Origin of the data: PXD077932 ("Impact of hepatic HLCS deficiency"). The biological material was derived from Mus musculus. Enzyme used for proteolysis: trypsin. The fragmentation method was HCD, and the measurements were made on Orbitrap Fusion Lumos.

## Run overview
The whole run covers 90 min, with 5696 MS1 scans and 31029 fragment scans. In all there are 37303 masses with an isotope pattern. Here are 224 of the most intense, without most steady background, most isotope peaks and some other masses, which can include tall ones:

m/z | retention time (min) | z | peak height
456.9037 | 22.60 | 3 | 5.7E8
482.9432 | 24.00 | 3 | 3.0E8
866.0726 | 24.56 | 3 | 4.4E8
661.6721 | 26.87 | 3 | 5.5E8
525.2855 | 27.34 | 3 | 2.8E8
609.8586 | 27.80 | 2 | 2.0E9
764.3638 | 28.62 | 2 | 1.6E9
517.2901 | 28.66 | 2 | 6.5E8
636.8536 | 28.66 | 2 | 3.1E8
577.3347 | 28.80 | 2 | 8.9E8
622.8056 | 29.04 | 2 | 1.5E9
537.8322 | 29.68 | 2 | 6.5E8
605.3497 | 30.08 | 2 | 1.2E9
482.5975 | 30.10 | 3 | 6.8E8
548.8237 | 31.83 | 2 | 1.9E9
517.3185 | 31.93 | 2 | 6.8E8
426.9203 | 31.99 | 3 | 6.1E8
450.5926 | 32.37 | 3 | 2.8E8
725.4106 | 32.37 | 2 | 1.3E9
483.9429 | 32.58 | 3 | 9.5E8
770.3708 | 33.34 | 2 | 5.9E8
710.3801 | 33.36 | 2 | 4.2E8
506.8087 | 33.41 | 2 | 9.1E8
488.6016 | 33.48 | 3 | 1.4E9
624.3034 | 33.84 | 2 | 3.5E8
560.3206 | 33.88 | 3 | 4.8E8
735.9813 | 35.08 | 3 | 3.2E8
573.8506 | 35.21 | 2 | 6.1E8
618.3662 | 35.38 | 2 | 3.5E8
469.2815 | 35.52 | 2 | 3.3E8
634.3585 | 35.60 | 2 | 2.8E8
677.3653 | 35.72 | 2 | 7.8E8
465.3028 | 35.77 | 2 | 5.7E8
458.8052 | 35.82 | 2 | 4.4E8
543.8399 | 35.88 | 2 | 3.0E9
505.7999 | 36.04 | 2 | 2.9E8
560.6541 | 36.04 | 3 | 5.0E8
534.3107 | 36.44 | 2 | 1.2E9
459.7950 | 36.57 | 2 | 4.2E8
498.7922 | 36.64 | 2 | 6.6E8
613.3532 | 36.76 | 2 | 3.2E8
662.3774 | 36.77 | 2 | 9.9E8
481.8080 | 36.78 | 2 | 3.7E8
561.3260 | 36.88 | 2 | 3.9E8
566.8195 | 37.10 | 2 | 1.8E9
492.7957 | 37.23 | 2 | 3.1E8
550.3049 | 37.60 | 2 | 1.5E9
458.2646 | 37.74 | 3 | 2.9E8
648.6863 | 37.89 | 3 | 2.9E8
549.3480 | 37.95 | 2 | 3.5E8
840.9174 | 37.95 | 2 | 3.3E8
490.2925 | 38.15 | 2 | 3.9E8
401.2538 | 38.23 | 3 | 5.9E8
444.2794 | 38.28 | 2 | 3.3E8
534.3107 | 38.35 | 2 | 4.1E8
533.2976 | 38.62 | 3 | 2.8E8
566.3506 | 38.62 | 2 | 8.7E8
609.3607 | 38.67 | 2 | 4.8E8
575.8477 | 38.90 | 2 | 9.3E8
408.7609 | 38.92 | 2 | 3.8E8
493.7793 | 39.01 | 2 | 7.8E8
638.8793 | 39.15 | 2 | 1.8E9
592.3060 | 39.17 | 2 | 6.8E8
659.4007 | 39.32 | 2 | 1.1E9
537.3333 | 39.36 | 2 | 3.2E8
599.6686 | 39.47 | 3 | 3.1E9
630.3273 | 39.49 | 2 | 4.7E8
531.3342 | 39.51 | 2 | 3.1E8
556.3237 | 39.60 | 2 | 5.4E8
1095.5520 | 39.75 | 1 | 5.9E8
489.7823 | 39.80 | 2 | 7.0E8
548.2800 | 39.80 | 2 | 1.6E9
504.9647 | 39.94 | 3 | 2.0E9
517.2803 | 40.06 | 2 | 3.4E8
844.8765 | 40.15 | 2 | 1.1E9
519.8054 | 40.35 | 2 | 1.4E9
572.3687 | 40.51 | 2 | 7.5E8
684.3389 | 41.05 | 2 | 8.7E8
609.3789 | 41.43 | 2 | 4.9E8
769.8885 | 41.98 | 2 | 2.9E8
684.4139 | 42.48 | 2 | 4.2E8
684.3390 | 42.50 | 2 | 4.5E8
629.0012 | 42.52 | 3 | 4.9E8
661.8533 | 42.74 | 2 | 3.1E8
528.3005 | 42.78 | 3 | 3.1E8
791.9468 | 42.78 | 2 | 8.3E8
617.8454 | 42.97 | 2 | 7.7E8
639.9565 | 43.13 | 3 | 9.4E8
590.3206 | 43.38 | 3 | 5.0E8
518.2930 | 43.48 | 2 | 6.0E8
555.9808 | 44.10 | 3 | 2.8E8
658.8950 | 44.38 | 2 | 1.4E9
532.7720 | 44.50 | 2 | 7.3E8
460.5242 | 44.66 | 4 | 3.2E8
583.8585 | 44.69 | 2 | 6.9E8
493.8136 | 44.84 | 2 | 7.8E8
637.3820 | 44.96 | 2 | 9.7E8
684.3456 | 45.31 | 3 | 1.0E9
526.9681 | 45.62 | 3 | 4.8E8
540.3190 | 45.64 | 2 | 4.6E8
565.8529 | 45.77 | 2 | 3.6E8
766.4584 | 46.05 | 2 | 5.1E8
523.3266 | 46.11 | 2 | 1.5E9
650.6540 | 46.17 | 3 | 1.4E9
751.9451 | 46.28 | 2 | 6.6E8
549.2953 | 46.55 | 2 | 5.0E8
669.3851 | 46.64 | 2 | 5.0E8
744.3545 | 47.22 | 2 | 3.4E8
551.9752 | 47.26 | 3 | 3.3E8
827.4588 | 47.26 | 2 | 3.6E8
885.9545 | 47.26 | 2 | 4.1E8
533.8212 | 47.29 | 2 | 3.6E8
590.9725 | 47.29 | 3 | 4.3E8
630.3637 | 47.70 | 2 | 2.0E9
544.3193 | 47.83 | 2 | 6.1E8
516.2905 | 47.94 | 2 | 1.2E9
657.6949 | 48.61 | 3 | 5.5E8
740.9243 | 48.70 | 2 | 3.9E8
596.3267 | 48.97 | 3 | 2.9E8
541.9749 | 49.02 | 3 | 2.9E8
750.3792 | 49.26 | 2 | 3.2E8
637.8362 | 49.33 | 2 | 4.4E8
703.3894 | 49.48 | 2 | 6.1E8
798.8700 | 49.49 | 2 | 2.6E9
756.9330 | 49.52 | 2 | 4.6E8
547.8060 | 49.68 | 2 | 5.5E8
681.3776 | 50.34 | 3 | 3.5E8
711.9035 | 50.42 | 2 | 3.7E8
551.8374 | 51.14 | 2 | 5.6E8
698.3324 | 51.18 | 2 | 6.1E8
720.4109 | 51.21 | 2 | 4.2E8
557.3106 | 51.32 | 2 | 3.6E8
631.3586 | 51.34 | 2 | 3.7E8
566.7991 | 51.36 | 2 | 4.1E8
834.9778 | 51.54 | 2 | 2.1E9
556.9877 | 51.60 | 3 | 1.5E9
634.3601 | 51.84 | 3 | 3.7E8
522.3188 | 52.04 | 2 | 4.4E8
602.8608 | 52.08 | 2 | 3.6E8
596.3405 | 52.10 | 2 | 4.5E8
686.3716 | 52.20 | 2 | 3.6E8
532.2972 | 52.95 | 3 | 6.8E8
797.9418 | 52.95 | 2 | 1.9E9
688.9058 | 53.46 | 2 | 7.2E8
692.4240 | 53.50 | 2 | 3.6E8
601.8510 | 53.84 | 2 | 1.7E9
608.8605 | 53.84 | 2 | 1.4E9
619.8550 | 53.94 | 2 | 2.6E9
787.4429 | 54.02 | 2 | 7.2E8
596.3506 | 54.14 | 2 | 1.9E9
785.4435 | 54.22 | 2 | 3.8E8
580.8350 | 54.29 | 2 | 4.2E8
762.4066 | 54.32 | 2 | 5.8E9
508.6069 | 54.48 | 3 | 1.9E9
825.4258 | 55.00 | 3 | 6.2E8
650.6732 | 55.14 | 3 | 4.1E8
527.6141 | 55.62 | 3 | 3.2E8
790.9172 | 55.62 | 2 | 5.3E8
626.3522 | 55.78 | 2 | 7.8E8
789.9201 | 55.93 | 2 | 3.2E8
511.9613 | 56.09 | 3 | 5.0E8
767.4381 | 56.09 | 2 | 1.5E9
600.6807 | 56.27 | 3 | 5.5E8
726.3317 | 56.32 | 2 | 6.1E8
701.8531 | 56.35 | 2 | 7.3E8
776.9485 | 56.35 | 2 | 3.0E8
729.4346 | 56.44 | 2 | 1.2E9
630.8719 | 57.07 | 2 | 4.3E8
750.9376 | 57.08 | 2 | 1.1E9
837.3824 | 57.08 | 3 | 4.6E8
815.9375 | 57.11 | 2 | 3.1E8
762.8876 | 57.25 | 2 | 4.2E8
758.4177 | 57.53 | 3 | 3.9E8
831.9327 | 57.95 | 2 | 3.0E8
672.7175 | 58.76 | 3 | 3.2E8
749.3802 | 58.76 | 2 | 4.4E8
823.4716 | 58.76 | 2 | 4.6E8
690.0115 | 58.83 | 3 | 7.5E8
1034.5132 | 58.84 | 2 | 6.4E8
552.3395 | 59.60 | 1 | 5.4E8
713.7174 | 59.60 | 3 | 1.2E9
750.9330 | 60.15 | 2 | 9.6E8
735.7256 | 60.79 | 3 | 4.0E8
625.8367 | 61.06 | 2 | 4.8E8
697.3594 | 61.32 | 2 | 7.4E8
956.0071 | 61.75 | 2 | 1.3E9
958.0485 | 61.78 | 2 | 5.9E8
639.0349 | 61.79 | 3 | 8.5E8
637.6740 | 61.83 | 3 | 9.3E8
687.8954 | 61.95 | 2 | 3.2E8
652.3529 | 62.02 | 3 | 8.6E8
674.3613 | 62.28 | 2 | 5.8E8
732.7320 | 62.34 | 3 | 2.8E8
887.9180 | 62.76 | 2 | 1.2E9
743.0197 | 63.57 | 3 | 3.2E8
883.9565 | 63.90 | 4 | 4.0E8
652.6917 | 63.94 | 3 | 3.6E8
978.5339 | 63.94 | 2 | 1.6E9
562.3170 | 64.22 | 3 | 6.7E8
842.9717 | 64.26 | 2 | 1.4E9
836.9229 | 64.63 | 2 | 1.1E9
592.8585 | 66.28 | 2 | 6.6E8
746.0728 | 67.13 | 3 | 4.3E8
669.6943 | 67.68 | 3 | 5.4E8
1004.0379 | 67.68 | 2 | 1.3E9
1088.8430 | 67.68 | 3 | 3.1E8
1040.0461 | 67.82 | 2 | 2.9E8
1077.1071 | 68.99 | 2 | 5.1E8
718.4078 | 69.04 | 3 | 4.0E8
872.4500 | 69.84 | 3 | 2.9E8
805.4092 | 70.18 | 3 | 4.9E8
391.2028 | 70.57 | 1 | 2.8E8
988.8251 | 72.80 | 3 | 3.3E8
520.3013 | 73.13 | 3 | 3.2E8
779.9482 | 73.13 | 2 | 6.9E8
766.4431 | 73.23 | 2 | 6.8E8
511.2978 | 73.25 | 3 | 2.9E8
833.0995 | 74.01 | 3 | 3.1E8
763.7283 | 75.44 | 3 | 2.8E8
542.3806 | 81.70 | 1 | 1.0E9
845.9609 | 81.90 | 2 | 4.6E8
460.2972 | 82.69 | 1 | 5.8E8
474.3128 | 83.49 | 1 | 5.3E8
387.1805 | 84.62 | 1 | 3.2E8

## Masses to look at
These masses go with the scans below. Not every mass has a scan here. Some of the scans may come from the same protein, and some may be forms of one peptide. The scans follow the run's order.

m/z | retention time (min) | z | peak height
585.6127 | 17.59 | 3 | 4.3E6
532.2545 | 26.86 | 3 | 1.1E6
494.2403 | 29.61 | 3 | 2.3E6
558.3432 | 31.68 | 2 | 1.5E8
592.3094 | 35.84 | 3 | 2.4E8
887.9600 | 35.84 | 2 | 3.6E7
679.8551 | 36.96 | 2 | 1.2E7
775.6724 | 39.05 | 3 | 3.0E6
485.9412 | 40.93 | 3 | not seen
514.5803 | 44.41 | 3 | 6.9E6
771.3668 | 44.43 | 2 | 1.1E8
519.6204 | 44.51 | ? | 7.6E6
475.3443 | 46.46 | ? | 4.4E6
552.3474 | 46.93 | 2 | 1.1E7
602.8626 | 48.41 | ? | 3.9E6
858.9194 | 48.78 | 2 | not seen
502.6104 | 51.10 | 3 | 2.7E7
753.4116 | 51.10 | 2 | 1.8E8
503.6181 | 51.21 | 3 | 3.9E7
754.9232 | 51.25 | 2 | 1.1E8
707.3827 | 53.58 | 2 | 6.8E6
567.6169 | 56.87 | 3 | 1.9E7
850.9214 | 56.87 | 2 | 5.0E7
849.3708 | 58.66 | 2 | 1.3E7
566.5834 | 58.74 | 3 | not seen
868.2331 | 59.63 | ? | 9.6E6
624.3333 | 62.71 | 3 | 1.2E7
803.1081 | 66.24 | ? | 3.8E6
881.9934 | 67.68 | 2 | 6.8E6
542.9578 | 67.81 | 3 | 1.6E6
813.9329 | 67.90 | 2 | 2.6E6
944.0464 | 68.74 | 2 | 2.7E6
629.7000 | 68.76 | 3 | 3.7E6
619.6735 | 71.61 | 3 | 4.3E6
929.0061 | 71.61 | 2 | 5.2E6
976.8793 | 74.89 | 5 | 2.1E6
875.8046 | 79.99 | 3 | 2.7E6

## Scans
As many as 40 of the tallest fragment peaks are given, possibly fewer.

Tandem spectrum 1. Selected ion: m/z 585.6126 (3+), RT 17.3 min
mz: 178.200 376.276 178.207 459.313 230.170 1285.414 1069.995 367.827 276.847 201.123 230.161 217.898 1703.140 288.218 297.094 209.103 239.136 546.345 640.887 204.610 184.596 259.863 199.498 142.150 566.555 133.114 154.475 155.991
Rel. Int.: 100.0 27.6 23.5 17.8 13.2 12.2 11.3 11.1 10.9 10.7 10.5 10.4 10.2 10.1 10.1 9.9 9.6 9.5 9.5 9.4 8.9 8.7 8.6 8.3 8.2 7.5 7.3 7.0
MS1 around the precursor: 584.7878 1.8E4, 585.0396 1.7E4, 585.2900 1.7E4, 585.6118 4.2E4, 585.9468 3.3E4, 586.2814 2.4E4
Ions assigned: nothing assigned
Interpretation: no peptide assigned

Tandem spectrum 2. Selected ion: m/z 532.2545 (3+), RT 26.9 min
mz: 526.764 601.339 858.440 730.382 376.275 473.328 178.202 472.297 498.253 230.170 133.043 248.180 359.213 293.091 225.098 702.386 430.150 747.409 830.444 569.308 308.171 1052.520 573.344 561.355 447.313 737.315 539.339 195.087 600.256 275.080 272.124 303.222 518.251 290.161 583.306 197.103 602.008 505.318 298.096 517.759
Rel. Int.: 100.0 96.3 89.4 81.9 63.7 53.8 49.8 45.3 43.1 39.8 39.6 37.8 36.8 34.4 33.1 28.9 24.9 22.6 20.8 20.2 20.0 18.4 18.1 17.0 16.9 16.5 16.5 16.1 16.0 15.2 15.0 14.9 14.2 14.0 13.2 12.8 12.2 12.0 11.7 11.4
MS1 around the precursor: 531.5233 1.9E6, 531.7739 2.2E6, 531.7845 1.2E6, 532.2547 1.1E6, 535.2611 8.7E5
Ions assigned:
- y2 +C(cam)N, 293.091
- y3 +H, 430.150
- y4(2+) +I, 272.124
- y5 +G, 600.256
- y6 +H, 737.315
- b1 +(tmt)-E, 359.213
- b2 +L, 472.297
- b3 +E, 601.339
- b4 +E, 730.382
- b5 +Q, 858.440
- b6(2+) +H, 498.253
- b7 +G, 1052.520
- b7(2+), 526.764
- b8(2+) +I, 583.306
- y2-H2O, 275.080
- b7-H2O(2+), 517.759
- b7-NH3(2+), 518.251
- a3, 573.344
- a4, 702.386
- a5, 830.444
- int HG, 195.087
- int HC(cam), 298.096
- int HGI, 308.171
- immonium C(cam), 133.043
- cleaved tag, 230.170
Interpretation: (tmt)-ELEEQHGIHC(cam)N (confidence 99%)

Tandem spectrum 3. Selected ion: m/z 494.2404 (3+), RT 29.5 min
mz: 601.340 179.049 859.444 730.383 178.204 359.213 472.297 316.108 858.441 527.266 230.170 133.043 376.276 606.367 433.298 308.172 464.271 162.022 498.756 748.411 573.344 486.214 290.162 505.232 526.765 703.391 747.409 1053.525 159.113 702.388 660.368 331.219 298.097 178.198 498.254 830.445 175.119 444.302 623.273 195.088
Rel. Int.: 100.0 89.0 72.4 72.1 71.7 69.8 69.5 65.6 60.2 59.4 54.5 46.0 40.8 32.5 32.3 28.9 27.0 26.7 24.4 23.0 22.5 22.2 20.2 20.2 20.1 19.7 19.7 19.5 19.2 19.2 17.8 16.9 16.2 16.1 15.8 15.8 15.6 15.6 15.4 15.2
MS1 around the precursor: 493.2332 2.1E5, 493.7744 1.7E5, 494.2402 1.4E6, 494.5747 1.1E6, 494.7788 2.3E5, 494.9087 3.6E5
Against scan 2, the neutral mass is about 114.04 Da lighter. Recurring here: that scan's b1, b2, b3, b4, b5, b6(2+) and b7(2+). Shifted by that mass: that scan's y2 to 179.049 (y1 here), y3 to 316.108 (y2 here), y5 to 486.214 (y4 here), y6 to 623.273 (y5 here).
Ions assigned:
- y1 +C(cam), 179.049
- y2 +H, 316.108
- y4 +GI, 486.214
- y5 +H, 623.273
- b1 +(tmt)-E, 359.213
- b2 +L, 472.297
- b3 +E, 601.340
- b4 +E, 730.383
- b5 +Q, 858.441
- b6(2+) +H, 498.254
- b7(2+) +G, 526.765
- y2-H2O, 298.097
- a1, 331.219
- a2, 444.302
- a3, 573.344
- a4, 702.388
- a5, 830.445
- int HG, 195.088
- int HGI, 308.172
- immonium C(cam), 133.043
- cleaved tag, 230.170
Interpretation: (tmt)-ELEEQHGIHC(cam) (confidence 99%)

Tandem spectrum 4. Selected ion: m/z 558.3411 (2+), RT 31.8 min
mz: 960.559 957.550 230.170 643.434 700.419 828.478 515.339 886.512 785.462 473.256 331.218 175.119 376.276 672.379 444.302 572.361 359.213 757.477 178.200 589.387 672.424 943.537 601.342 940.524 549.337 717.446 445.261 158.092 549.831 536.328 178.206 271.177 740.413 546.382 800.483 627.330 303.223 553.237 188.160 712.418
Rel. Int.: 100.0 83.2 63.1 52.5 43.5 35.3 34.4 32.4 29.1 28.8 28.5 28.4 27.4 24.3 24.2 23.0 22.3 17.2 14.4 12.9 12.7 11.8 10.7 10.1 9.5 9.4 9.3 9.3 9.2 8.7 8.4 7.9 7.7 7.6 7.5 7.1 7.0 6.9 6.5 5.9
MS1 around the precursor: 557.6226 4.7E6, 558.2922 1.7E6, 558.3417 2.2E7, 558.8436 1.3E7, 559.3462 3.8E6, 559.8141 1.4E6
Ions assigned:
- y1 +R, 175.119
- y5, 601.342
- y6 +A, 672.379
- y7 +L, 785.462
- b1 +(tmt)-T, 331.218
- b2 +L, 444.302
- b3 +A, 515.339
- b4 +G, 572.361
- b5 +Q, 700.419
- b6 +Q, 828.478
- y1-NH3, 158.092
- y2-NH3, 271.177
- a1, 303.223
- a5, 672.424
- a6, 800.483
- precursor-H2O(2+), 549.337
- precursor-NH3(2+), 549.831
- cleaved tag, 230.170
Interpretation: (tmt)-TLAGQQIR (confidence 99%)

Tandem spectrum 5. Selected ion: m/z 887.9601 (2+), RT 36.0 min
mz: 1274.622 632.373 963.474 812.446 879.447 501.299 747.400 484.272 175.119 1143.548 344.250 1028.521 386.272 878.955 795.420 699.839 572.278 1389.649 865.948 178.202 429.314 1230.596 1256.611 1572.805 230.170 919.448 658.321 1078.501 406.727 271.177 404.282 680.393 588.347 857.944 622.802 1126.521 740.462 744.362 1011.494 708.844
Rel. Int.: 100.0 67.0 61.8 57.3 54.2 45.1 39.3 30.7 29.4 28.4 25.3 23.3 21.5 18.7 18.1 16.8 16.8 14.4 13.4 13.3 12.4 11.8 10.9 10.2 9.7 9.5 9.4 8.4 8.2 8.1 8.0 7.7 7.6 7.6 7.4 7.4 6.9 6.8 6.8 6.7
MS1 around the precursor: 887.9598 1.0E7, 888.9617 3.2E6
Ions assigned:
- y1 +R, 175.119
- y6, 632.373
- y7 +D, 747.400
- y9 +TD, 963.474
- y10 +D, 1078.501
- y12 +PV, 1274.622
- y13 +D, 1389.649
- b1 +(tmt)-R, 386.272
- b2 +D, 501.299
- b5 +PVD, 812.446
- b7 +TD, 1028.521
- b8 +D, 1143.548
- b8(2+), 572.278
- b9(2+) +T, 622.802
- b10(2+) +A, 658.321
- b11(2+) +T, 708.844
- b12(2+) +A, 744.362
- y2-NH3, 271.177
- y12-H2O, 1256.611
- b2-NH3, 484.272
- b4-NH3, 680.393
- b5-NH3, 795.420
- b7-NH3, 1011.494
- b8-NH3, 1126.521
- b11-H2O(2+), 699.839
- precursor-H2O(2+), 878.955
- precursor-NH3(2+), 879.447
- cleaved tag, 230.170
Interpretation: (tmt)-RDPVDTDDTATALR (confidence 99%)

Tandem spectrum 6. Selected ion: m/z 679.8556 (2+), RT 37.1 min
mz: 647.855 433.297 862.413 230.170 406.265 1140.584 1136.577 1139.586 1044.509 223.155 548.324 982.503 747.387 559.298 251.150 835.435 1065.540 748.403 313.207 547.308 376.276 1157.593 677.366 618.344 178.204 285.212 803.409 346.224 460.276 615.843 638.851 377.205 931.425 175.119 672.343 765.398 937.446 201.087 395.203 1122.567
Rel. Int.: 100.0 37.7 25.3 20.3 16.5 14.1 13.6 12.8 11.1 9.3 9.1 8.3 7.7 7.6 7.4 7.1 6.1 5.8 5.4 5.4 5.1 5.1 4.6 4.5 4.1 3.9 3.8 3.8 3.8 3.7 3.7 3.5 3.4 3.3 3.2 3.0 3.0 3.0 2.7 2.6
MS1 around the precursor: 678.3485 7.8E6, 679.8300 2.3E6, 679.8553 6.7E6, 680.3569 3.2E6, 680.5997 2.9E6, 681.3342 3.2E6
Ions assigned:
- y1 +K(tmt), 376.276
- y2 +G, 433.297
- y3 +N(deam), 548.324
- y4 +E, 677.366
- y5 +A, 748.403
- y6 +S, 835.435
- y7 +F, 982.503
- b1 +(tmt)-M(ox), 377.205
- b2-CH4SO, 460.276
- b3-CH4SO, 547.308
- b4-CH4SO, 618.344
- b5-CH4SO, 747.387
- b6-CH4SO, 862.413
- precursor-CH4SO(2+), 647.855
- cleaved tag, 230.170
Interpretation: (tmt)-M(ox)FSAEN(deam)GK(tmt) (confidence 99%)

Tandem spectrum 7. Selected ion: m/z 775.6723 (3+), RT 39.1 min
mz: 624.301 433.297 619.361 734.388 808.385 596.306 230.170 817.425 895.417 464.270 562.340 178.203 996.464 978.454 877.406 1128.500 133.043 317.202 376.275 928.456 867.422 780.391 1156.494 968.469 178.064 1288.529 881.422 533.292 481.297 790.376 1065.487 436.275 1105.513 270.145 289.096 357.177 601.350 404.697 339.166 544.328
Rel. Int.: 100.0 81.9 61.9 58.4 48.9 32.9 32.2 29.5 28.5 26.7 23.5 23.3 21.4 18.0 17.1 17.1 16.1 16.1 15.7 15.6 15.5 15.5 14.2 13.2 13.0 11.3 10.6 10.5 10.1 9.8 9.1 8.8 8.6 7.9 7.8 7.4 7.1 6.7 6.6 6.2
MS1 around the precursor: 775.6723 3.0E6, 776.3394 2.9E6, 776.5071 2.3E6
Ions assigned:
- y1 +K(tmt), 376.275
- y2 +G, 433.297
- y3 +E, 562.340
- y4 +G, 619.361
- y5 +N(deam), 734.388
- y6 +M(ox), 881.422
- b1 +(tmt)-S, 317.202
- b2 +F, 464.270
- b3 +C(cam), 624.301
- b5 +PS, 808.385
- b6 +S, 895.417
- b7 +T, 996.464
- b8 +C(cam), 1156.494
- y3-H2O, 544.328
- y4-H2O, 601.350
- y6-CH4SO, 817.425
- y8-CH4SO, 1105.513
- b5-H2O, 790.376
- b6-H2O, 877.406
- b7-H2O, 978.454
- a2, 436.275
- a3, 596.306
- a5, 780.391
- a6, 867.422
- a7, 968.469
- a8, 1128.500
- int C(cam)Q, 289.096
- immonium C(cam), 133.043
- cleaved tag, 230.170
Interpretation: (tmt)-SFC(cam)PSSTC(cam)C(cam)QM(ox)N(deam)GEGK(tmt) (confidence 99%)

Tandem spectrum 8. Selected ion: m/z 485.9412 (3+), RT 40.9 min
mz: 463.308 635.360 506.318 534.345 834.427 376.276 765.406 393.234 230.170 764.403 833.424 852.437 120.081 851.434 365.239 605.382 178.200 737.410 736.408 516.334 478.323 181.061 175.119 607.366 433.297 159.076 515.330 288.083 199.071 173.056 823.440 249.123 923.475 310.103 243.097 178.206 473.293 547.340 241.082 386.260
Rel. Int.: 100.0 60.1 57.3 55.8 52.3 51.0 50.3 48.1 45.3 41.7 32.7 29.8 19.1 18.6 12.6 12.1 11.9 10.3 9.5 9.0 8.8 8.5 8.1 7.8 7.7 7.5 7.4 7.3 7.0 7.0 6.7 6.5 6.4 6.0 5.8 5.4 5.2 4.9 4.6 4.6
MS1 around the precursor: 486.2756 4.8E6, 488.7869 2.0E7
Ions assigned:
- y1 +K(tmt), 376.276
- y2 +S, 463.308
- y3 +A, 534.345
- y4 +A, 605.382
- b1 +(tmt)-Y, 393.234
- b2 +I, 506.318
- b3 +E, 635.360
- b4 +E, 764.403
- b5 +S, 851.434
- y3-H2O, 516.334
- b5-H2O, 833.424
- a1, 365.239
- a2, 478.323
- a3, 607.366
- a4, 736.408
- a5, 823.440
- int SA, 159.076
- cleaved tag, 230.170
Interpretation: (tmt)-YIEESAASK(tmt) (confidence 99%)

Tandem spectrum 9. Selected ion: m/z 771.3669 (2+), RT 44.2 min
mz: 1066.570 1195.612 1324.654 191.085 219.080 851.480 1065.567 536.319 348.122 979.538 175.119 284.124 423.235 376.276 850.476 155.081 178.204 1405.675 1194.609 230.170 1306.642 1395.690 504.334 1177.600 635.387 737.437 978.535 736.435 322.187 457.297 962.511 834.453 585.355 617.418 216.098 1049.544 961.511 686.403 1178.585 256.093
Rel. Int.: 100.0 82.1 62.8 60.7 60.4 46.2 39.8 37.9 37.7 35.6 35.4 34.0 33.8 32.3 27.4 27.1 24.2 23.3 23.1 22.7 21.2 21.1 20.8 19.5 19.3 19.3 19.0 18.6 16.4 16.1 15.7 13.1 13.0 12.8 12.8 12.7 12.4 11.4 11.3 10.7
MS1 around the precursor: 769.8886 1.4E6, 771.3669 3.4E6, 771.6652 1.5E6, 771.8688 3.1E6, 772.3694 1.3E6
Ions assigned:
- y1 +R, 175.119
- y2 +F, 322.187
- y3 +T, 423.235
- y4 +L, 536.319
- y5 +V, 635.387
- y6 +T, 736.435
- y7 +N, 850.476
- y8 +Q, 978.535
- y9 +S, 1065.567
- y10 +E, 1194.609
- b2 +M(ox)A, 219.080
- b3 +E, 348.122
- y8-NH3, 961.511
- b2-CH4SO, 155.081
- b3-CH4SO, 284.124
- a2, 191.085
- int SQ, 216.098
Interpretation: M(ox)AEESQNTVLTFR (confidence 99%)

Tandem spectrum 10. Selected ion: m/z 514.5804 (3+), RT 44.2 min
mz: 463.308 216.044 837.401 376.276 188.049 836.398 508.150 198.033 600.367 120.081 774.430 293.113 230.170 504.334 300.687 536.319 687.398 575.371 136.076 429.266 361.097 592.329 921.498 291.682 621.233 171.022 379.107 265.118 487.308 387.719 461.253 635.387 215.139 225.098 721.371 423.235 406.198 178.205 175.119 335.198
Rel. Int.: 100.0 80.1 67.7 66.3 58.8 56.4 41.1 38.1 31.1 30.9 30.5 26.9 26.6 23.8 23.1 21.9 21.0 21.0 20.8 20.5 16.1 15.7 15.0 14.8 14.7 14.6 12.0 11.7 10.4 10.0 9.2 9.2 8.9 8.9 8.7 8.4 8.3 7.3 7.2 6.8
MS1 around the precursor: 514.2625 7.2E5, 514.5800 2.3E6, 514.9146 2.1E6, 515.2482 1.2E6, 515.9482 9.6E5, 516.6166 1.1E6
Same neutral mass as scan 9, in a different charge state and at about the same time. The peaks in common include that scan's y1, y3, y4 and y5.
Ions assigned:
- y1 +R, 175.119
- y3 +TF, 423.235
- y4 +L, 536.319
- y5 +V, 635.387
- immonium F, 120.081
Interpretation: M(ox)AEESQNTVLTFR (confidence 70%)

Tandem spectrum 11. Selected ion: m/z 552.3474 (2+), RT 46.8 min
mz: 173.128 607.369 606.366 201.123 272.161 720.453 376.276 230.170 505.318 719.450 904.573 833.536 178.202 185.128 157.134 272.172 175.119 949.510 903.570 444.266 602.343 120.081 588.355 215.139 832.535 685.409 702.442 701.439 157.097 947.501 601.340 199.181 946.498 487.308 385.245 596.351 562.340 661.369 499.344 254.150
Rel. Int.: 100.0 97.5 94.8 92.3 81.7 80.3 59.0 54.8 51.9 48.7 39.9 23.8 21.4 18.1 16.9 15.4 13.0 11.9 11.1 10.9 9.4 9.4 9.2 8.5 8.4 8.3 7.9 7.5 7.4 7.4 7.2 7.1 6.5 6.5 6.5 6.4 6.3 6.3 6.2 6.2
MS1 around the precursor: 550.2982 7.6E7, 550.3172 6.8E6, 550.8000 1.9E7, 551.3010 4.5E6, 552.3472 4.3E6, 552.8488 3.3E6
Ions assigned:
- y1 +K(tmt), 376.276
- y2 +E, 505.318
- y3 +T, 606.366
- y4 +L, 719.450
- y5 +L, 832.535
- y6 +A, 903.570
- b2 +TV, 201.123
- b3 +A, 272.161
- b4 +L, 385.245
- y2-H2O, 487.308
- y3-H2O, 588.355
- y4-H2O, 701.439
- b3-H2O, 254.150
- a2, 173.128
- int AL-CO, 157.134
- int AL, 185.128
- int LT, 215.139
- cleaved tag, 230.170
Interpretation: TVALLTEK(tmt) (confidence 99%)

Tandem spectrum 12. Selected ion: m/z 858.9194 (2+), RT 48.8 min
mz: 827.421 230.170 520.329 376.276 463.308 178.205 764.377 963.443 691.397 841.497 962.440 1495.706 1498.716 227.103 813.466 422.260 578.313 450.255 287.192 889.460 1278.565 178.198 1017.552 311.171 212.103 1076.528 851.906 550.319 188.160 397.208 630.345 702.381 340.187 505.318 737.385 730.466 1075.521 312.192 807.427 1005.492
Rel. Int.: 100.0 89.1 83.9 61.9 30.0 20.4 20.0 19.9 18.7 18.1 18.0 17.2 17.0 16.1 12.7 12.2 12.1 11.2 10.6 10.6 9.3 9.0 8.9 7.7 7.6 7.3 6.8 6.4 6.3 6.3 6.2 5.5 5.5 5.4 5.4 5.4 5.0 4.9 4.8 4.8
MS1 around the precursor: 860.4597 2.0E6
Ions assigned:
- y1 +K(tmt), 376.276
- y2 +E, 505.318
- y3 +W, 691.397
- b1 +(tmt)-G, 287.192
- b2 +Y, 450.255
- b3 +Q, 578.313
- b5 +AD, 764.377
- y5-CH4SO, 889.460
- y7-CH4SO, 1075.521
- b7-CH4SO, 962.440
- a2, 422.260
- a3, 550.319
- cleaved tag, 230.170
- b7-CH4SO M+1, 963.443
Interpretation: (tmt)-GYQADM(ox)DWEK(tmt) (confidence 99%)

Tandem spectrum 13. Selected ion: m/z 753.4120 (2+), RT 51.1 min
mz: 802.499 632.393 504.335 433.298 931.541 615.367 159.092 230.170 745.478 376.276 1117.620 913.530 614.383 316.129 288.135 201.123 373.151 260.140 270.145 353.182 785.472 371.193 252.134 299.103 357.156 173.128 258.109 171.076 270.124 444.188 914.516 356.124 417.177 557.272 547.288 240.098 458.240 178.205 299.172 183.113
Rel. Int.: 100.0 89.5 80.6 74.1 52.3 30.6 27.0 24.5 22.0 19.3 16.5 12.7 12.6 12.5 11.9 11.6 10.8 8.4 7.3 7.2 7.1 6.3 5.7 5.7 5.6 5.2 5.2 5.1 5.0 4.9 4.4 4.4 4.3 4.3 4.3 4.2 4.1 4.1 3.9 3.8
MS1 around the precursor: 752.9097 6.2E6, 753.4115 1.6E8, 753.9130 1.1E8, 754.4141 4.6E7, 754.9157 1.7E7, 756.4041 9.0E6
Ions assigned:
- y1 +K(tmt), 376.276
- y2 +G, 433.298
- y3 +A, 504.335
- y4 +Q, 632.393
- y5 +I, 745.478
- y6 +G, 802.499
- y7 +E, 931.541
- y8 +W, 1117.620
- b2 +LS, 201.123
- y4-H2O, 614.383
- y4-NH3, 615.367
- y6-NH3, 785.472
- y7-H2O, 913.530
- y7-NH3, 914.516
- b2-H2O, 183.113
- b3-H2O, 270.145
- b4-H2O, 371.193
- b5-H2O, 557.272
- a2, 173.128
- int TW-CO, 260.140
- int TW-H2O, 270.124
- int TW, 288.135
- int GIQ, 299.172
- int WE, 316.129
- int WEG, 373.151
- int TWE, 417.177
- immonium W, 159.092
- cleaved tag, 230.170
Interpretation: LSSTWEGIQAGK(tmt) (confidence 99%)

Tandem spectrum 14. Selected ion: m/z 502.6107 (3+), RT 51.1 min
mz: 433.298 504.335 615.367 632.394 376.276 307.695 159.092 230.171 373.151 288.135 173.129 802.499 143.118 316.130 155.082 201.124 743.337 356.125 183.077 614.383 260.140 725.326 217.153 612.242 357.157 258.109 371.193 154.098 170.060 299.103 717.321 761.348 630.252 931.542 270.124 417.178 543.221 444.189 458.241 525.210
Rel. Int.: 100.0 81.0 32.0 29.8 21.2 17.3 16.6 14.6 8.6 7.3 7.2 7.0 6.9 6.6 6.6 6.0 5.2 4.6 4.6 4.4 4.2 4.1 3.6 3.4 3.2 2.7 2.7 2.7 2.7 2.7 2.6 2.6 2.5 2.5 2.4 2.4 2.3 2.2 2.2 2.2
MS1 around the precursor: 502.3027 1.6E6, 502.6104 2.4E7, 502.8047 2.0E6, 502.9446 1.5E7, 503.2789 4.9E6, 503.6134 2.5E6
Same neutral mass as scan 13, in a different charge state and at about the same time. The peaks in common include scan 13's b2, y1, y2, y3, y4, y6 and y7.
Ions assigned:
- y1 +K(tmt), 376.276
- y2 +G, 433.298
- y2(2+), 217.153
- y3 +A, 504.335
- y4 +Q, 632.394
- y6 +GI, 802.499
- y7 +E, 931.542
- b2 +LS, 201.124
- b7, 761.348
- y4-H2O, 614.383
- y4-NH3, 615.367
- b4-H2O, 371.193
- b7-H2O, 743.337
- a2, 173.129
- int TW-CO, 260.140
- int TW-H2O, 270.124
- int TW, 288.135
- int WE, 316.130
- int WEG, 373.151
- int TWE, 417.178
- immonium W, 159.092
- cleaved tag, 230.171
Interpretation: LSSTWEGIQAGK(tmt) (confidence 99%)

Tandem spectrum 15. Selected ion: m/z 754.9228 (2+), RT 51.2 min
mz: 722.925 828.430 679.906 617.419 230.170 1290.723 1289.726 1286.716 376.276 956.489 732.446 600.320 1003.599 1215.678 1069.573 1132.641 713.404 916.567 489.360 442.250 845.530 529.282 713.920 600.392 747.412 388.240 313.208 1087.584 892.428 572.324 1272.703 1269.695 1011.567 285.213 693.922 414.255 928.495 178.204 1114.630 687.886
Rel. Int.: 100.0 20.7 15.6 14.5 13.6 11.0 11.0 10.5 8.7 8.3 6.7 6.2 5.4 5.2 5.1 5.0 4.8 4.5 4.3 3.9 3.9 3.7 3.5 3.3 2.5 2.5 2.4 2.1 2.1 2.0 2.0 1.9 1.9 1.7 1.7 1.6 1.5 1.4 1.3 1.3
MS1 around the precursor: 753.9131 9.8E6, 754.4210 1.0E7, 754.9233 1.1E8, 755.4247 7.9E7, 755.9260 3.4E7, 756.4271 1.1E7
Ions assigned:
- y1 +K(tmt), 376.276
- y2 +L, 489.360
- y3 +Q, 617.419
- y4 +D, 732.446
- y5 +L, 845.530
- y6 +A, 916.567
- y7 +S, 1003.599
- y8 +E, 1132.641
- b6, 892.428
- y3-NH3, 600.392
- y8-H2O, 1114.630
- b2-CH4SO, 442.250
- b3-CH4SO, 529.282
- b4-CH4SO, 600.320
- b5-CH4SO, 713.404
- b6-CH4SO, 828.430
- b7-CH4SO, 956.489
- b8-CH4SO, 1069.573
- precursor-CH4SO(2+), 722.925
- cleaved tag, 230.170
Interpretation: (tmt)-M(ox)ESALDQLK(tmt) (confidence 99%)

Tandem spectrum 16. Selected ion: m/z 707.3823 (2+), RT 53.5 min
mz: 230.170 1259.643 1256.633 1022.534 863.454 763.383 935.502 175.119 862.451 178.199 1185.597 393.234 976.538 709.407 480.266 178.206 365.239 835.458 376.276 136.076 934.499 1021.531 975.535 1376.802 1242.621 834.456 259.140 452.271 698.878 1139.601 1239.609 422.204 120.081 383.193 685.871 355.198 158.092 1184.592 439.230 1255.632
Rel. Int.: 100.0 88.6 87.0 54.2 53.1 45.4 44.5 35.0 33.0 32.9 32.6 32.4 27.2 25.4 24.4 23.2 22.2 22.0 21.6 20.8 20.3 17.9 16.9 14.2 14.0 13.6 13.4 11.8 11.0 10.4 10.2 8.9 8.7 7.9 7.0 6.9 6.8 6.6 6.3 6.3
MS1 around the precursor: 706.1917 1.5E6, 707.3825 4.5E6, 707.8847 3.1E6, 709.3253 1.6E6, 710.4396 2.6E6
Ions assigned:
- y1 +R, 175.119
- y3 +YT, 439.230
- y8, 934.499
- y9 +S, 1021.531
- b1 +(tmt)-Y, 393.234
- b2 +S, 480.266
- b5 +PEG, 763.383
- b6 +V, 862.451
- b7 +L, 975.535
- y1-NH3, 158.092
- y2-NH3, 259.140
- y3-NH3, 422.204
- a1, 365.239
- a2, 452.271
- a6, 834.456
- int PEGV, 383.193
- immonium Y, 136.076
- cleaved tag, 230.170
Interpretation: (tmt)-YSPEGVLYTR (confidence 99%)

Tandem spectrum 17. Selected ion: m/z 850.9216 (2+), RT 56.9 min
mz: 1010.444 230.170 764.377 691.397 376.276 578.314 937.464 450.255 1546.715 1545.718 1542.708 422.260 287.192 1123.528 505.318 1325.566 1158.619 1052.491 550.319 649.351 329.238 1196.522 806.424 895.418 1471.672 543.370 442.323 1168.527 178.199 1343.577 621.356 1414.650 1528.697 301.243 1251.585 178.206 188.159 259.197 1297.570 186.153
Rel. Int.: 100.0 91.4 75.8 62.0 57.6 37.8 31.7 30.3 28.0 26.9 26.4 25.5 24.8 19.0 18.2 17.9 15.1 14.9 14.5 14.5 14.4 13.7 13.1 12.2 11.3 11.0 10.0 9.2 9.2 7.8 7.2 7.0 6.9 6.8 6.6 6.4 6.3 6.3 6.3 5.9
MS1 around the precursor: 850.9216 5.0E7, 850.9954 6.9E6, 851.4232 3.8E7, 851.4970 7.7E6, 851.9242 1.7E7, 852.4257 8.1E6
Against scan 12, the neutral mass is about 16.00 Da lighter. Recurring here: that scan's b1, b2, b3, b5, y1, y2 and y3.
Ions assigned:
- y1 +K(tmt), 376.276
- y2 +E, 505.318
- y3 +W, 691.397
- y4 +D, 806.424
- y5 +M, 937.464
- y6 +D, 1052.491
- y7 +A, 1123.528
- y8 +Q, 1251.585
- y9 +Y, 1414.650
- b1 +(tmt)-G, 287.192
- b2 +Y, 450.255
- b3 +Q, 578.314
- b4 +A, 649.351
- b5 +D, 764.377
- b6 +M, 895.418
- b7 +D, 1010.444
- b8 +W, 1196.522
- b9 +E, 1325.566
- a1, 259.197
- a2, 422.260
- a3, 550.319
- a4, 621.356
- a8, 1168.527
- a9, 1297.570
- cleaved tag, 230.170
Interpretation: (tmt)-GYQADMDWEK(tmt) (confidence 99%)

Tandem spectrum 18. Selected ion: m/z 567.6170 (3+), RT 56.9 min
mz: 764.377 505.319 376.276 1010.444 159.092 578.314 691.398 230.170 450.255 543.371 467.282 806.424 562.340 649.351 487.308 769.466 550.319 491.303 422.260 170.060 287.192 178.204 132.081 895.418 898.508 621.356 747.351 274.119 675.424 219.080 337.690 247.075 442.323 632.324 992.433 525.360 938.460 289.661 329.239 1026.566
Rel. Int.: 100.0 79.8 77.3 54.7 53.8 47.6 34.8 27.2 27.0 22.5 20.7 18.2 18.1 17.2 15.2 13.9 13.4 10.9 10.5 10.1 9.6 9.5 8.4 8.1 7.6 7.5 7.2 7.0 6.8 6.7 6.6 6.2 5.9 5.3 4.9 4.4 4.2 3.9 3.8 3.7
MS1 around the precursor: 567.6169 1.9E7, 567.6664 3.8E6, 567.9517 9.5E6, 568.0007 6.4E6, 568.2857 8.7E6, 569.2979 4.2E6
The same neutral mass as scan 17, in a different charge state and at about the same time. Shared peaks include scan 17's b4, b5, b6, b7, y1, y2, y3 and y4.
Ions assigned:
- y1 +K(tmt), 376.276
- y2 +E, 505.319
- y3 +W, 691.398
- y4 +D, 806.424
- b1 +(tmt)-G, 287.192
- b2 +Y, 450.255
- b3 +Q, 578.314
- b4 +A, 649.351
- b5 +D, 764.377
- b6 +M, 895.418
- b7 +D, 1010.444
- y2-H2O, 487.308
- y3-NH3(2+), 337.690
- b4-NH3, 632.324
- b5-NH3, 747.351
- b7-H2O, 992.433
- a2, 422.260
- a3, 550.319
- a4, 621.356
- int DM-CO, 219.080
- int DM, 247.075
- immonium W, 159.092
- cleaved tag, 230.170
Interpretation: (tmt)-GYQADMDWEK(tmt) (confidence 99%)

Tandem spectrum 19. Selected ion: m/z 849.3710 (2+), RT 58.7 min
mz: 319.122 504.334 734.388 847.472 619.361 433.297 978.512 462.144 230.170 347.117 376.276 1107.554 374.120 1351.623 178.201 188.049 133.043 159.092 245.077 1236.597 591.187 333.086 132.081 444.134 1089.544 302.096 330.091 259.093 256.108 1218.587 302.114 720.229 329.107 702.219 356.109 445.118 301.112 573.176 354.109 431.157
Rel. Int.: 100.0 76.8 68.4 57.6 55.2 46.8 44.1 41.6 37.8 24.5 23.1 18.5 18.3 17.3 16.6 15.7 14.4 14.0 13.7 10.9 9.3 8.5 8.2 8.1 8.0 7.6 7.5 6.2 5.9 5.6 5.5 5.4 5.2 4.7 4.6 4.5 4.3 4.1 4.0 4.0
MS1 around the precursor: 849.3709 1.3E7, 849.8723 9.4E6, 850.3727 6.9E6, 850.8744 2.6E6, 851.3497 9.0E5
Ions assigned:
- y1 +K(tmt), 376.276
- y2 +G, 433.297
- y3 +A, 504.334
- y4 +D, 619.361
- y5 +D, 734.388
- y6 +L, 847.472
- y7 +M, 978.512
- y8 +E, 1107.554
- y9 +E, 1236.597
- y10 +D, 1351.623
- b2 +C(cam)W, 347.117
- b3 +D, 462.144
- b4 +E, 591.187
- b5 +E, 720.229
- y8-H2O, 1089.544
- y9-H2O, 1218.587
- b2-H2O, 329.107
- b3-H2O, 444.134
- b4-H2O, 573.176
- b5-H2O, 702.219
- a1, 133.043
- a2, 319.122
- int DE, 245.077
- int EE, 259.093
- int DDA, 302.096
- int WD, 302.114
- int DEE-H2O, 356.109
- int DEE, 374.120
- int WDE, 431.157
- immonium W, 159.092
- cleaved tag, 230.170
Interpretation: C(cam)WDEEMLDDAGK(tmt) (confidence 99%)

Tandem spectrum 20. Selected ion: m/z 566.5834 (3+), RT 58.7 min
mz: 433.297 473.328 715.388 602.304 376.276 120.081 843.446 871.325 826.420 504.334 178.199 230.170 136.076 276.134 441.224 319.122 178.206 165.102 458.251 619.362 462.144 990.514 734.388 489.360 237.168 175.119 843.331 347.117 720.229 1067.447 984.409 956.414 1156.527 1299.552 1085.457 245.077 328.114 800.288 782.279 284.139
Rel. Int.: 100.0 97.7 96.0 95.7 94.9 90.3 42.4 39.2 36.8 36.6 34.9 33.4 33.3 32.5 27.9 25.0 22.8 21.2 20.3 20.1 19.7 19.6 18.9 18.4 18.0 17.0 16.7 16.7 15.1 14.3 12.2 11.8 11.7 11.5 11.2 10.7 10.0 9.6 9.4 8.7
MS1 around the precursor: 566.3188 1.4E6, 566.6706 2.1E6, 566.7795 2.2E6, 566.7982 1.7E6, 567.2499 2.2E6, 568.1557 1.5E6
The same neutral mass as scan 19, at another charge and at about the same time. Shared peaks include that scan's b2, b3, b5, y1, y2, y3, y4 and y5.
Ions assigned:
- y1 +K(tmt), 376.276
- y2 +G, 433.297
- y3 +A, 504.334
- y4 +D, 619.362
- y5 +D, 734.388
- b2 +C(cam)W, 347.117
- b3 +D, 462.144
- b5 +EE, 720.229
- a2, 319.122
- cleaved tag, 230.170
Interpretation: C(cam)WDEEMLDDAGK(tmt) (confidence 99%)

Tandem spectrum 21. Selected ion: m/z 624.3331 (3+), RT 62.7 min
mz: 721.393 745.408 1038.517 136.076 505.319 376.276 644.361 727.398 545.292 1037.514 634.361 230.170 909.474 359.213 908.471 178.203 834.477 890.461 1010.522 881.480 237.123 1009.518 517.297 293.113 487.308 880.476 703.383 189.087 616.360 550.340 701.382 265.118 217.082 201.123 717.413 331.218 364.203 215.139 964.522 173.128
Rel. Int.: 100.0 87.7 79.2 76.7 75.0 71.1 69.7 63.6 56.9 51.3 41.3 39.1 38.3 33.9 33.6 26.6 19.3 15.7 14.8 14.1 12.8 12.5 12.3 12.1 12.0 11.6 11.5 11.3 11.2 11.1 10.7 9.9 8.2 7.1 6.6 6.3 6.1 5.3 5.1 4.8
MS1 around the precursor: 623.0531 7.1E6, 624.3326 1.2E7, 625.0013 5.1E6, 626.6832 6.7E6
Ions assigned:
- y1 +K(tmt), 376.276
- y2 +E, 505.319
- y3 +E, 634.361
- y4 +S, 721.393
- y5 +I, 834.477
- b1 +(tmt)-E, 359.213
- b2 +W, 545.292
- b3 +V, 644.361
- b4 +T, 745.408
- b5 +Y, 908.471
- b6 +E, 1037.514
- y2-H2O, 487.308
- y4-H2O, 703.383
- b4-H2O, 727.398
- b5-H2O, 890.461
- a1, 331.218
- a2, 517.297
- a3, 616.360
- a4, 717.413
- a5, 880.476
- a6, 1009.518
- int VT-CO, 173.128
- int SE-CO, 189.087
- int VT, 201.123
- int SE, 217.082
- int TY-CO, 237.123
- int TY, 265.118
- int YE, 293.113
- immonium Y, 136.076
- cleaved tag, 230.170
- b5 M+1, 909.474
- a6 M+1, 1010.522
Interpretation: (tmt)-EWVTYEISEEK(tmt) (confidence 99%)

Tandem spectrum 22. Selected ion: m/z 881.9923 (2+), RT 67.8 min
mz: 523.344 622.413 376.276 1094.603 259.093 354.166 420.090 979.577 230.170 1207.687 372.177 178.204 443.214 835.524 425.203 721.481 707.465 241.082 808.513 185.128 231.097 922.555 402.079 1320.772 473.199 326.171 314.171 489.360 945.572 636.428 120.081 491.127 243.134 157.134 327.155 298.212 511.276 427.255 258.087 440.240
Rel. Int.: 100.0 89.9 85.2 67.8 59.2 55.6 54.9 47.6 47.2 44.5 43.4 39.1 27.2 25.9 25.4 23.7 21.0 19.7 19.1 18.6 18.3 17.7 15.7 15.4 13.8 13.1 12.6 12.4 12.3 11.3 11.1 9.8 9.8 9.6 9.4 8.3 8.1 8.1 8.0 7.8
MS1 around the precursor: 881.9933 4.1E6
Ions assigned:
- y1 +K(tmt), 376.276
- y2 +F, 523.344
- y3 +V, 622.413
- y4 +V, 721.481
- y5 +N, 835.524
- y6 +S, 922.555
- y7 +G, 979.577
- y8 +D, 1094.603
- y9 +L, 1207.687
- y10 +L, 1320.772
- b2 +EE, 259.093
- b3 +L, 372.177
- b4 +A, 443.214
- b2-H2O, 241.082
- b3-H2O, 354.166
- b4-H2O, 425.203
- a2, 231.097
- int LA-CO, 157.134
- int LA, 185.128
- int EL, 243.134
- int LAL, 298.212
- int ELA, 314.171
- int ELAL, 427.255
- immonium F, 120.081
- cleaved tag, 230.170
Interpretation: EELALLDGSNVVFK(tmt) (confidence 99%)

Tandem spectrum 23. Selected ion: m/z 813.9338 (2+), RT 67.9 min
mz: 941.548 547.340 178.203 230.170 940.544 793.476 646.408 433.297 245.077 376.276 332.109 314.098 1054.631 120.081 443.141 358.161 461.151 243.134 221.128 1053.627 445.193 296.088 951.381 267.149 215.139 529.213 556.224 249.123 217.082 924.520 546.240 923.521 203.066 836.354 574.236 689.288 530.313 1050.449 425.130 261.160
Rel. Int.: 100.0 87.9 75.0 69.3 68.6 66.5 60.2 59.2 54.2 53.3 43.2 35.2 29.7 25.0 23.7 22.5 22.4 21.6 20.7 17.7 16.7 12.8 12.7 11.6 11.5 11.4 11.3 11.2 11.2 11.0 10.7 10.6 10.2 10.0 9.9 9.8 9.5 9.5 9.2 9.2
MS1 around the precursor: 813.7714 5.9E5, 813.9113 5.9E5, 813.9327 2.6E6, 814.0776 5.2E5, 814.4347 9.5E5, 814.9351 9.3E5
Ions assigned:
- y1 +K(tmt), 376.276
- y2 +G, 433.297
- y3 +N, 547.340
- y4 +V, 646.408
- y5 +F, 793.476
- y6 +F, 940.544
- y7 +I, 1053.627
- b2 +ES, 217.082
- b3 +D, 332.109
- b4 +E, 461.151
- b5 +L, 574.236
- y3-NH3, 530.313
- y6-NH3, 923.521
- b3-H2O, 314.098
- b4-H2O, 443.141
- b5-H2O, 556.224
- a5, 546.240
- int SD, 203.066
- int EL-CO, 215.139
- int EL, 243.134
- int DE, 245.077
- int IF, 261.160
- int DEL, 358.161
- int SDEL, 445.193
- immonium F, 120.081
- cleaved tag, 230.170
- y6-NH3 M+1, 924.520
Interpretation: ESDELIFFVNGK(tmt) (confidence 99%)

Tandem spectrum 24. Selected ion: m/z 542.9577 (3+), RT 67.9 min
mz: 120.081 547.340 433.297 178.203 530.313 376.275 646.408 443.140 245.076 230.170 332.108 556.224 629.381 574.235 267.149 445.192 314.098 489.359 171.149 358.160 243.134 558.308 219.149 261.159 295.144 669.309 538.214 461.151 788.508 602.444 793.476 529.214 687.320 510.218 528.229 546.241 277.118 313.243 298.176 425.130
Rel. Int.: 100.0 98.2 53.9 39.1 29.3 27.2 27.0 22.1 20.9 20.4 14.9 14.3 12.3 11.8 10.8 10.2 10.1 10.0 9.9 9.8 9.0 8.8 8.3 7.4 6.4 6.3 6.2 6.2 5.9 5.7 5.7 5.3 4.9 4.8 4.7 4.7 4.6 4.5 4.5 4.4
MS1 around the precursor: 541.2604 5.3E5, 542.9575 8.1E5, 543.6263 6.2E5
The same neutral mass as scan 23, at another charge and at about the same time. The peaks in common include that scan's b3, b4, b5, y1, y2, y3, y4 and y5.
Ions assigned:
- y1 +K(tmt), 376.275
- y2 +G, 433.297
- y3 +N, 547.340
- y4 +V, 646.408
- y5 +F, 793.476
- b3 +ESD, 332.108
- b4 +E, 461.151
- b5 +L, 574.235
- b6 +I, 687.320
- y3-NH3, 530.313
- y4-NH3, 629.381
- b3-H2O, 314.098
- b4-H2O, 443.140
- b5-H2O, 556.224
- b6-H2O, 669.309
- a5, 546.241
- int EL, 243.134
- int DE, 245.076
- int IF, 261.159
- int FF-CO, 267.149
- int FF, 295.144
- int DEL, 358.160
- int SDEL, 445.192
- immonium F, 120.081
- cleaved tag, 230.170
Interpretation: ESDELIFFVNGK(tmt) (confidence 99%)

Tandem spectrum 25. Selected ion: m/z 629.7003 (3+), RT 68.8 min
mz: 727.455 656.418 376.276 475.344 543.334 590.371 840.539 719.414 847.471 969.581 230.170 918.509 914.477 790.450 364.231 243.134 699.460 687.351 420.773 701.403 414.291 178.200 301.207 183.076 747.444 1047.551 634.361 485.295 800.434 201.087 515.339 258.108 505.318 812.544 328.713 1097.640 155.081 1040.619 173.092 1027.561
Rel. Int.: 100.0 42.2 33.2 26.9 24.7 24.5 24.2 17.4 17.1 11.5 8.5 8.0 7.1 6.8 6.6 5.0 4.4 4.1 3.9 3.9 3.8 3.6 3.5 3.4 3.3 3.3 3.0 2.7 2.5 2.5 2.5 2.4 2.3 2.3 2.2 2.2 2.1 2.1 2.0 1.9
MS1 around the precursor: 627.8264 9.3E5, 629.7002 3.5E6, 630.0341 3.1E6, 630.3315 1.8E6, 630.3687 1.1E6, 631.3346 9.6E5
Ions assigned:
- y1 +K(tmt), 376.276
- y2 +V, 475.344
- y3 +D, 590.371
- y4 +E, 719.414
- y5 +A, 790.450
- y6 +G, 847.471
- y7 +A, 918.509
- y8 +E, 1047.551
- b1 +(tmt)-A, 301.207
- b2 +L, 414.291
- b3 +E, 543.334
- b4 +L, 656.418
- b5 +A, 727.455
- b6 +I, 840.539
- b7 +E, 969.581
- b8 +A, 1040.619
- b9 +G, 1097.640
- y4-H2O, 701.403
- a3, 515.339
- a5, 699.460
- a6, 812.544
- int EA-CO, 173.092
- int EA-H2O, 183.076
- int EA, 201.087
- int LE, 243.134
- int EAG, 258.108
- cleaved tag, 230.170
Interpretation: (tmt)-ALELAIEAGAEDVK(tmt) (confidence 99%)

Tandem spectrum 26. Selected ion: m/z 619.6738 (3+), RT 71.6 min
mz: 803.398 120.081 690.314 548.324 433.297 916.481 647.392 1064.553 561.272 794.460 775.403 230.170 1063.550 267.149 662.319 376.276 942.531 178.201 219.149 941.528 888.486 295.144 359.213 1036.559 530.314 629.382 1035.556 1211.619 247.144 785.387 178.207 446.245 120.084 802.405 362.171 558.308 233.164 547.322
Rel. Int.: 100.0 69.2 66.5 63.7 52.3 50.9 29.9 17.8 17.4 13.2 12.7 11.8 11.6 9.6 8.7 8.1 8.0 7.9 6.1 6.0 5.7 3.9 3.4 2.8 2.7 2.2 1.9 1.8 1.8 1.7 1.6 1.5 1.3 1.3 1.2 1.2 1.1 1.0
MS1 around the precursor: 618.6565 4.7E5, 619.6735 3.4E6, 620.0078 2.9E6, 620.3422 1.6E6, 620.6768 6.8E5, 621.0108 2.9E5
Ions assigned:
- y1 +K(tmt), 376.276
- y2 +G, 433.297
- y3 +N(deam), 548.324
- y4 +V, 647.392
- y5 +F, 794.460
- y6 +F, 941.528
- b1 +(tmt)-E, 359.213
- b2 +S, 446.245
- b3 +D, 561.272
- b4 +E, 690.314
- b5 +L, 803.398
- b6 +I, 916.481
- b7 +F, 1063.550
- y3-H2O, 530.314
- y4-H2O, 629.382
- b5-H2O, 785.387
- a4, 662.319
- a5, 775.403
- a6, 888.486
- a7, 1035.556
- int FV-CO, 219.149
- int FV, 247.144
- int FF-CO, 267.149
- int FF, 295.144
- int FVN(deam), 362.171
- immonium F, 120.081
- cleaved tag, 230.170
Interpretation: (tmt)-ESDELIFFVN(deam)GK(tmt) (confidence 99%)

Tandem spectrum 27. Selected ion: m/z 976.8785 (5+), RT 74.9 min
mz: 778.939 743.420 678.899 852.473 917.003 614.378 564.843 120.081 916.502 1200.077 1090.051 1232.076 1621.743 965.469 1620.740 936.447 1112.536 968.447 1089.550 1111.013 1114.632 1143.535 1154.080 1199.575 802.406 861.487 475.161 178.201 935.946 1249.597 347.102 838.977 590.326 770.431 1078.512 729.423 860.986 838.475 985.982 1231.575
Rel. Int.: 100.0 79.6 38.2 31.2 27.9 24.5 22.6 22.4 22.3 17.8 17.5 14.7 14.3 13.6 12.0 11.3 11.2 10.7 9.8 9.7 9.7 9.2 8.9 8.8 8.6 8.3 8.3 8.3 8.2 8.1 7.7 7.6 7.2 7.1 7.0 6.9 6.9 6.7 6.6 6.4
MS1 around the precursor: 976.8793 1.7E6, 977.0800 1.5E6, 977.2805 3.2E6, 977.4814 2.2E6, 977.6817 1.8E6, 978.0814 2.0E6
Ions assigned:
- y5, 590.326
- y21(2+), 1231.575
- b6(2+), 564.843
- b7(2+) +V, 614.378
- b8(2+) +E, 678.899
- b9(2+) +E, 743.420
- b10(2+) +A, 778.939
- b11(2+) +F, 852.473
- b12(2+) +Q, 916.502
- b15(2+) +C(cam)AD, 1089.550
- y7-CH4SO, 802.406
- y8-CH4SO, 965.469
- y9-CH4SO, 1112.536
- y10-CH4SO, 1249.597
- y14-CH4SO, 1620.740
- y21-CH4SO(2+), 1199.575
- b10-NH3(2+), 770.431
- int C(cam)AD, 347.102
- int QC(cam)AD, 475.161
- immonium F, 120.081
- b12(2+) M+1, 917.003
- b15(2+) M+1, 1090.051
- y21-CH4SO(2+) M+1, 1200.077
- y21(2+) M+1, 1232.076
- y14-CH4SO M+1, 1621.743
Interpretation: (tmt)-K(tmt)LEQGNVEEAFQC(cam)ADQILEGEVHLGGQEHFYM(ox)ETQSVR (confidence 90%)

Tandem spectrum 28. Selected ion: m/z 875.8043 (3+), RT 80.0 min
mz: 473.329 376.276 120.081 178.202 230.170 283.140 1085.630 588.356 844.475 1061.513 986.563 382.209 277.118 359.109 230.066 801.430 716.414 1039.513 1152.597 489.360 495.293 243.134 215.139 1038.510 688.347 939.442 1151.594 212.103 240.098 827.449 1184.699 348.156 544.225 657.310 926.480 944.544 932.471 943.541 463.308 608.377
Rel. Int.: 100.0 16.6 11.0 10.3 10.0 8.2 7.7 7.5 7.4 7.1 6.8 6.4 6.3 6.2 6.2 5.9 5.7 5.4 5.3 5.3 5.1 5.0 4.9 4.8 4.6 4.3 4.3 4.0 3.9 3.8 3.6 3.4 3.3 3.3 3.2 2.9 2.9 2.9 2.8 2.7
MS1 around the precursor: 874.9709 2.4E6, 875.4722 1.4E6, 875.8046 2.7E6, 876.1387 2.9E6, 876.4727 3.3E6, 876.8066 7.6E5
Ions assigned:
- y1 +K(tmt), 376.276
- y2 +P, 473.329
- y3 +D, 588.356
- y4 +Q, 716.414
- y5 +Q, 844.475
- y6 +V, 943.541
- b2 +LE, 243.134
- b5 +EGD, 544.225
- b6 +L, 657.310
- b9 +PNA, 939.442
- b10 +V, 1038.510
- b11 +L, 1151.594
- y5-NH3, 827.449
- a2, 215.139
- int PN, 212.103
- int FE, 277.118
- int PNA, 283.140
- int FEA, 348.156
- int PNAV, 382.209
- int PNAVL, 495.293
- int PNAVLL, 608.377
- immonium F, 120.081
- cleaved tag, 230.170
- y6 M+1, 944.544
- b10 M+1, 1039.513
- b11 M+1, 1152.597
Interpretation: LEEGDLPNAVLLFEAAVQQDPK(tmt) (confidence 99%)

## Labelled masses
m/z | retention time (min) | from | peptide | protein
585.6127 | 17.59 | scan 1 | no label | -
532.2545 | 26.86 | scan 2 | (tmt)-ELEEQHGIHC(cam)N | Taldo1
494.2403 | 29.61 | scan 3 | (tmt)-ELEEQHGIHC(cam) | Taldo1
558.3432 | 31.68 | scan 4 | (tmt)-TLAGQQIR | Aox3
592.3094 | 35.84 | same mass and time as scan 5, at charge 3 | (tmt)-RDPVDTDDTATALR | Nudt7
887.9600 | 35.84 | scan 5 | (tmt)-RDPVDTDDTATALR | Nudt7
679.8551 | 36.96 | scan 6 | (tmt)-M(ox)FSAEN(deam)GK(tmt) | Taldo1
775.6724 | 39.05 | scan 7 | (tmt)-SFC(cam)PSSTC(cam)C(cam)QM(ox)N(deam)GEGK(tmt) | Aox3
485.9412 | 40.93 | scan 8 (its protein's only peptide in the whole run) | (tmt)-YIEESAASK(tmt) | Letm1 (rests on one peptide)
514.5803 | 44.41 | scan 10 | M(ox)AEESQNTVLTFR (uncertain) | Aox3, if the peptide is right
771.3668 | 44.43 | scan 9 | M(ox)AEESQNTVLTFR | Aox3
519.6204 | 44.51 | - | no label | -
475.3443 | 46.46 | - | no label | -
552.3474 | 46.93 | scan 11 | TVALLTEK(tmt) | Afg3l2
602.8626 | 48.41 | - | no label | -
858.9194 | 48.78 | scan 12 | (tmt)-GYQADM(ox)DWEK(tmt) | Aox3
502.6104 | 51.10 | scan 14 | LSSTWEGIQAGK(tmt) | Taldo1
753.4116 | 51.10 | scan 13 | LSSTWEGIQAGK(tmt) | Taldo1
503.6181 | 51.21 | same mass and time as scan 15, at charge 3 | (tmt)-M(ox)ESALDQLK(tmt) | Taldo1
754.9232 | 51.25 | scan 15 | (tmt)-M(ox)ESALDQLK(tmt) | Taldo1
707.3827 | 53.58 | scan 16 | (tmt)-YSPEGVLYTR | Aox3
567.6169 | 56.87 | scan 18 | (tmt)-GYQADMDWEK(tmt) | Aox3
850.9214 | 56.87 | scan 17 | (tmt)-GYQADMDWEK(tmt) | Aox3
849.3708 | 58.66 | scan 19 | C(cam)WDEEMLDDAGK(tmt) | Aox3
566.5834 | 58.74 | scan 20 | C(cam)WDEEMLDDAGK(tmt) | Aox3
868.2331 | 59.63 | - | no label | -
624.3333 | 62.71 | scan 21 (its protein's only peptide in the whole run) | (tmt)-EWVTYEISEEK(tmt) | Tstd3 (rests on one peptide)
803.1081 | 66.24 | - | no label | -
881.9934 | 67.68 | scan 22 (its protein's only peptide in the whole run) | EELALLDGSNVVFK(tmt) | Pfdn6 (rests on one peptide)
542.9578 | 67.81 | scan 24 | ESDELIFFVNGK(tmt) | Aox3 (or a close relative)
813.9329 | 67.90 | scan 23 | ESDELIFFVNGK(tmt) | Aox3 (or a close relative)
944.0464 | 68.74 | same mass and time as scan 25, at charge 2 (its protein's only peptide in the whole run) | (tmt)-ALELAIEAGAEDVK(tmt) | Taco1 (rests on one peptide)
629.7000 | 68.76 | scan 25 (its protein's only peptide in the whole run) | (tmt)-ALELAIEAGAEDVK(tmt) | Taco1 (rests on one peptide)
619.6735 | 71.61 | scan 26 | (tmt)-ESDELIFFVN(deam)GK(tmt) | Aox3 (or a close relative)
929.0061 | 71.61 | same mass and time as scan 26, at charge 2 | (tmt)-ESDELIFFVN(deam)GK(tmt) | Aox3 (or a close relative)
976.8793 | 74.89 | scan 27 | (tmt)-K(tmt)LEQGNVEEAFQC(cam)ADQILEGEVHLGGQEHFYM(ox)ETQSVR | Aox3
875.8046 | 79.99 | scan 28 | LEEGDLPNAVLLFEAAVQQDPK(tmt) | Pex5

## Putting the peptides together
- Scans 2, 3, 6, 13, 14 and 15: 5 peptides of Transaldolase (Taldo1, Q93092). These scans cover residues 11-19, 143-165 and 330-337 of its 337 residues.
- Scans 4, 7, 9, 12, 16, 17, 18, 19, 20, 23, 24, 26 and 27: 8 peptides of Aldehyde oxidase 3 (Aox3, G3X982). These scans cover residues 6-17, 166-181, 225-237, 343-350, 484-495, 718-755, 1140-1149 and 1218-1227 of its 1335 residues. 1 of the peptides could also come from a close relative. Scan 10 may belong here too.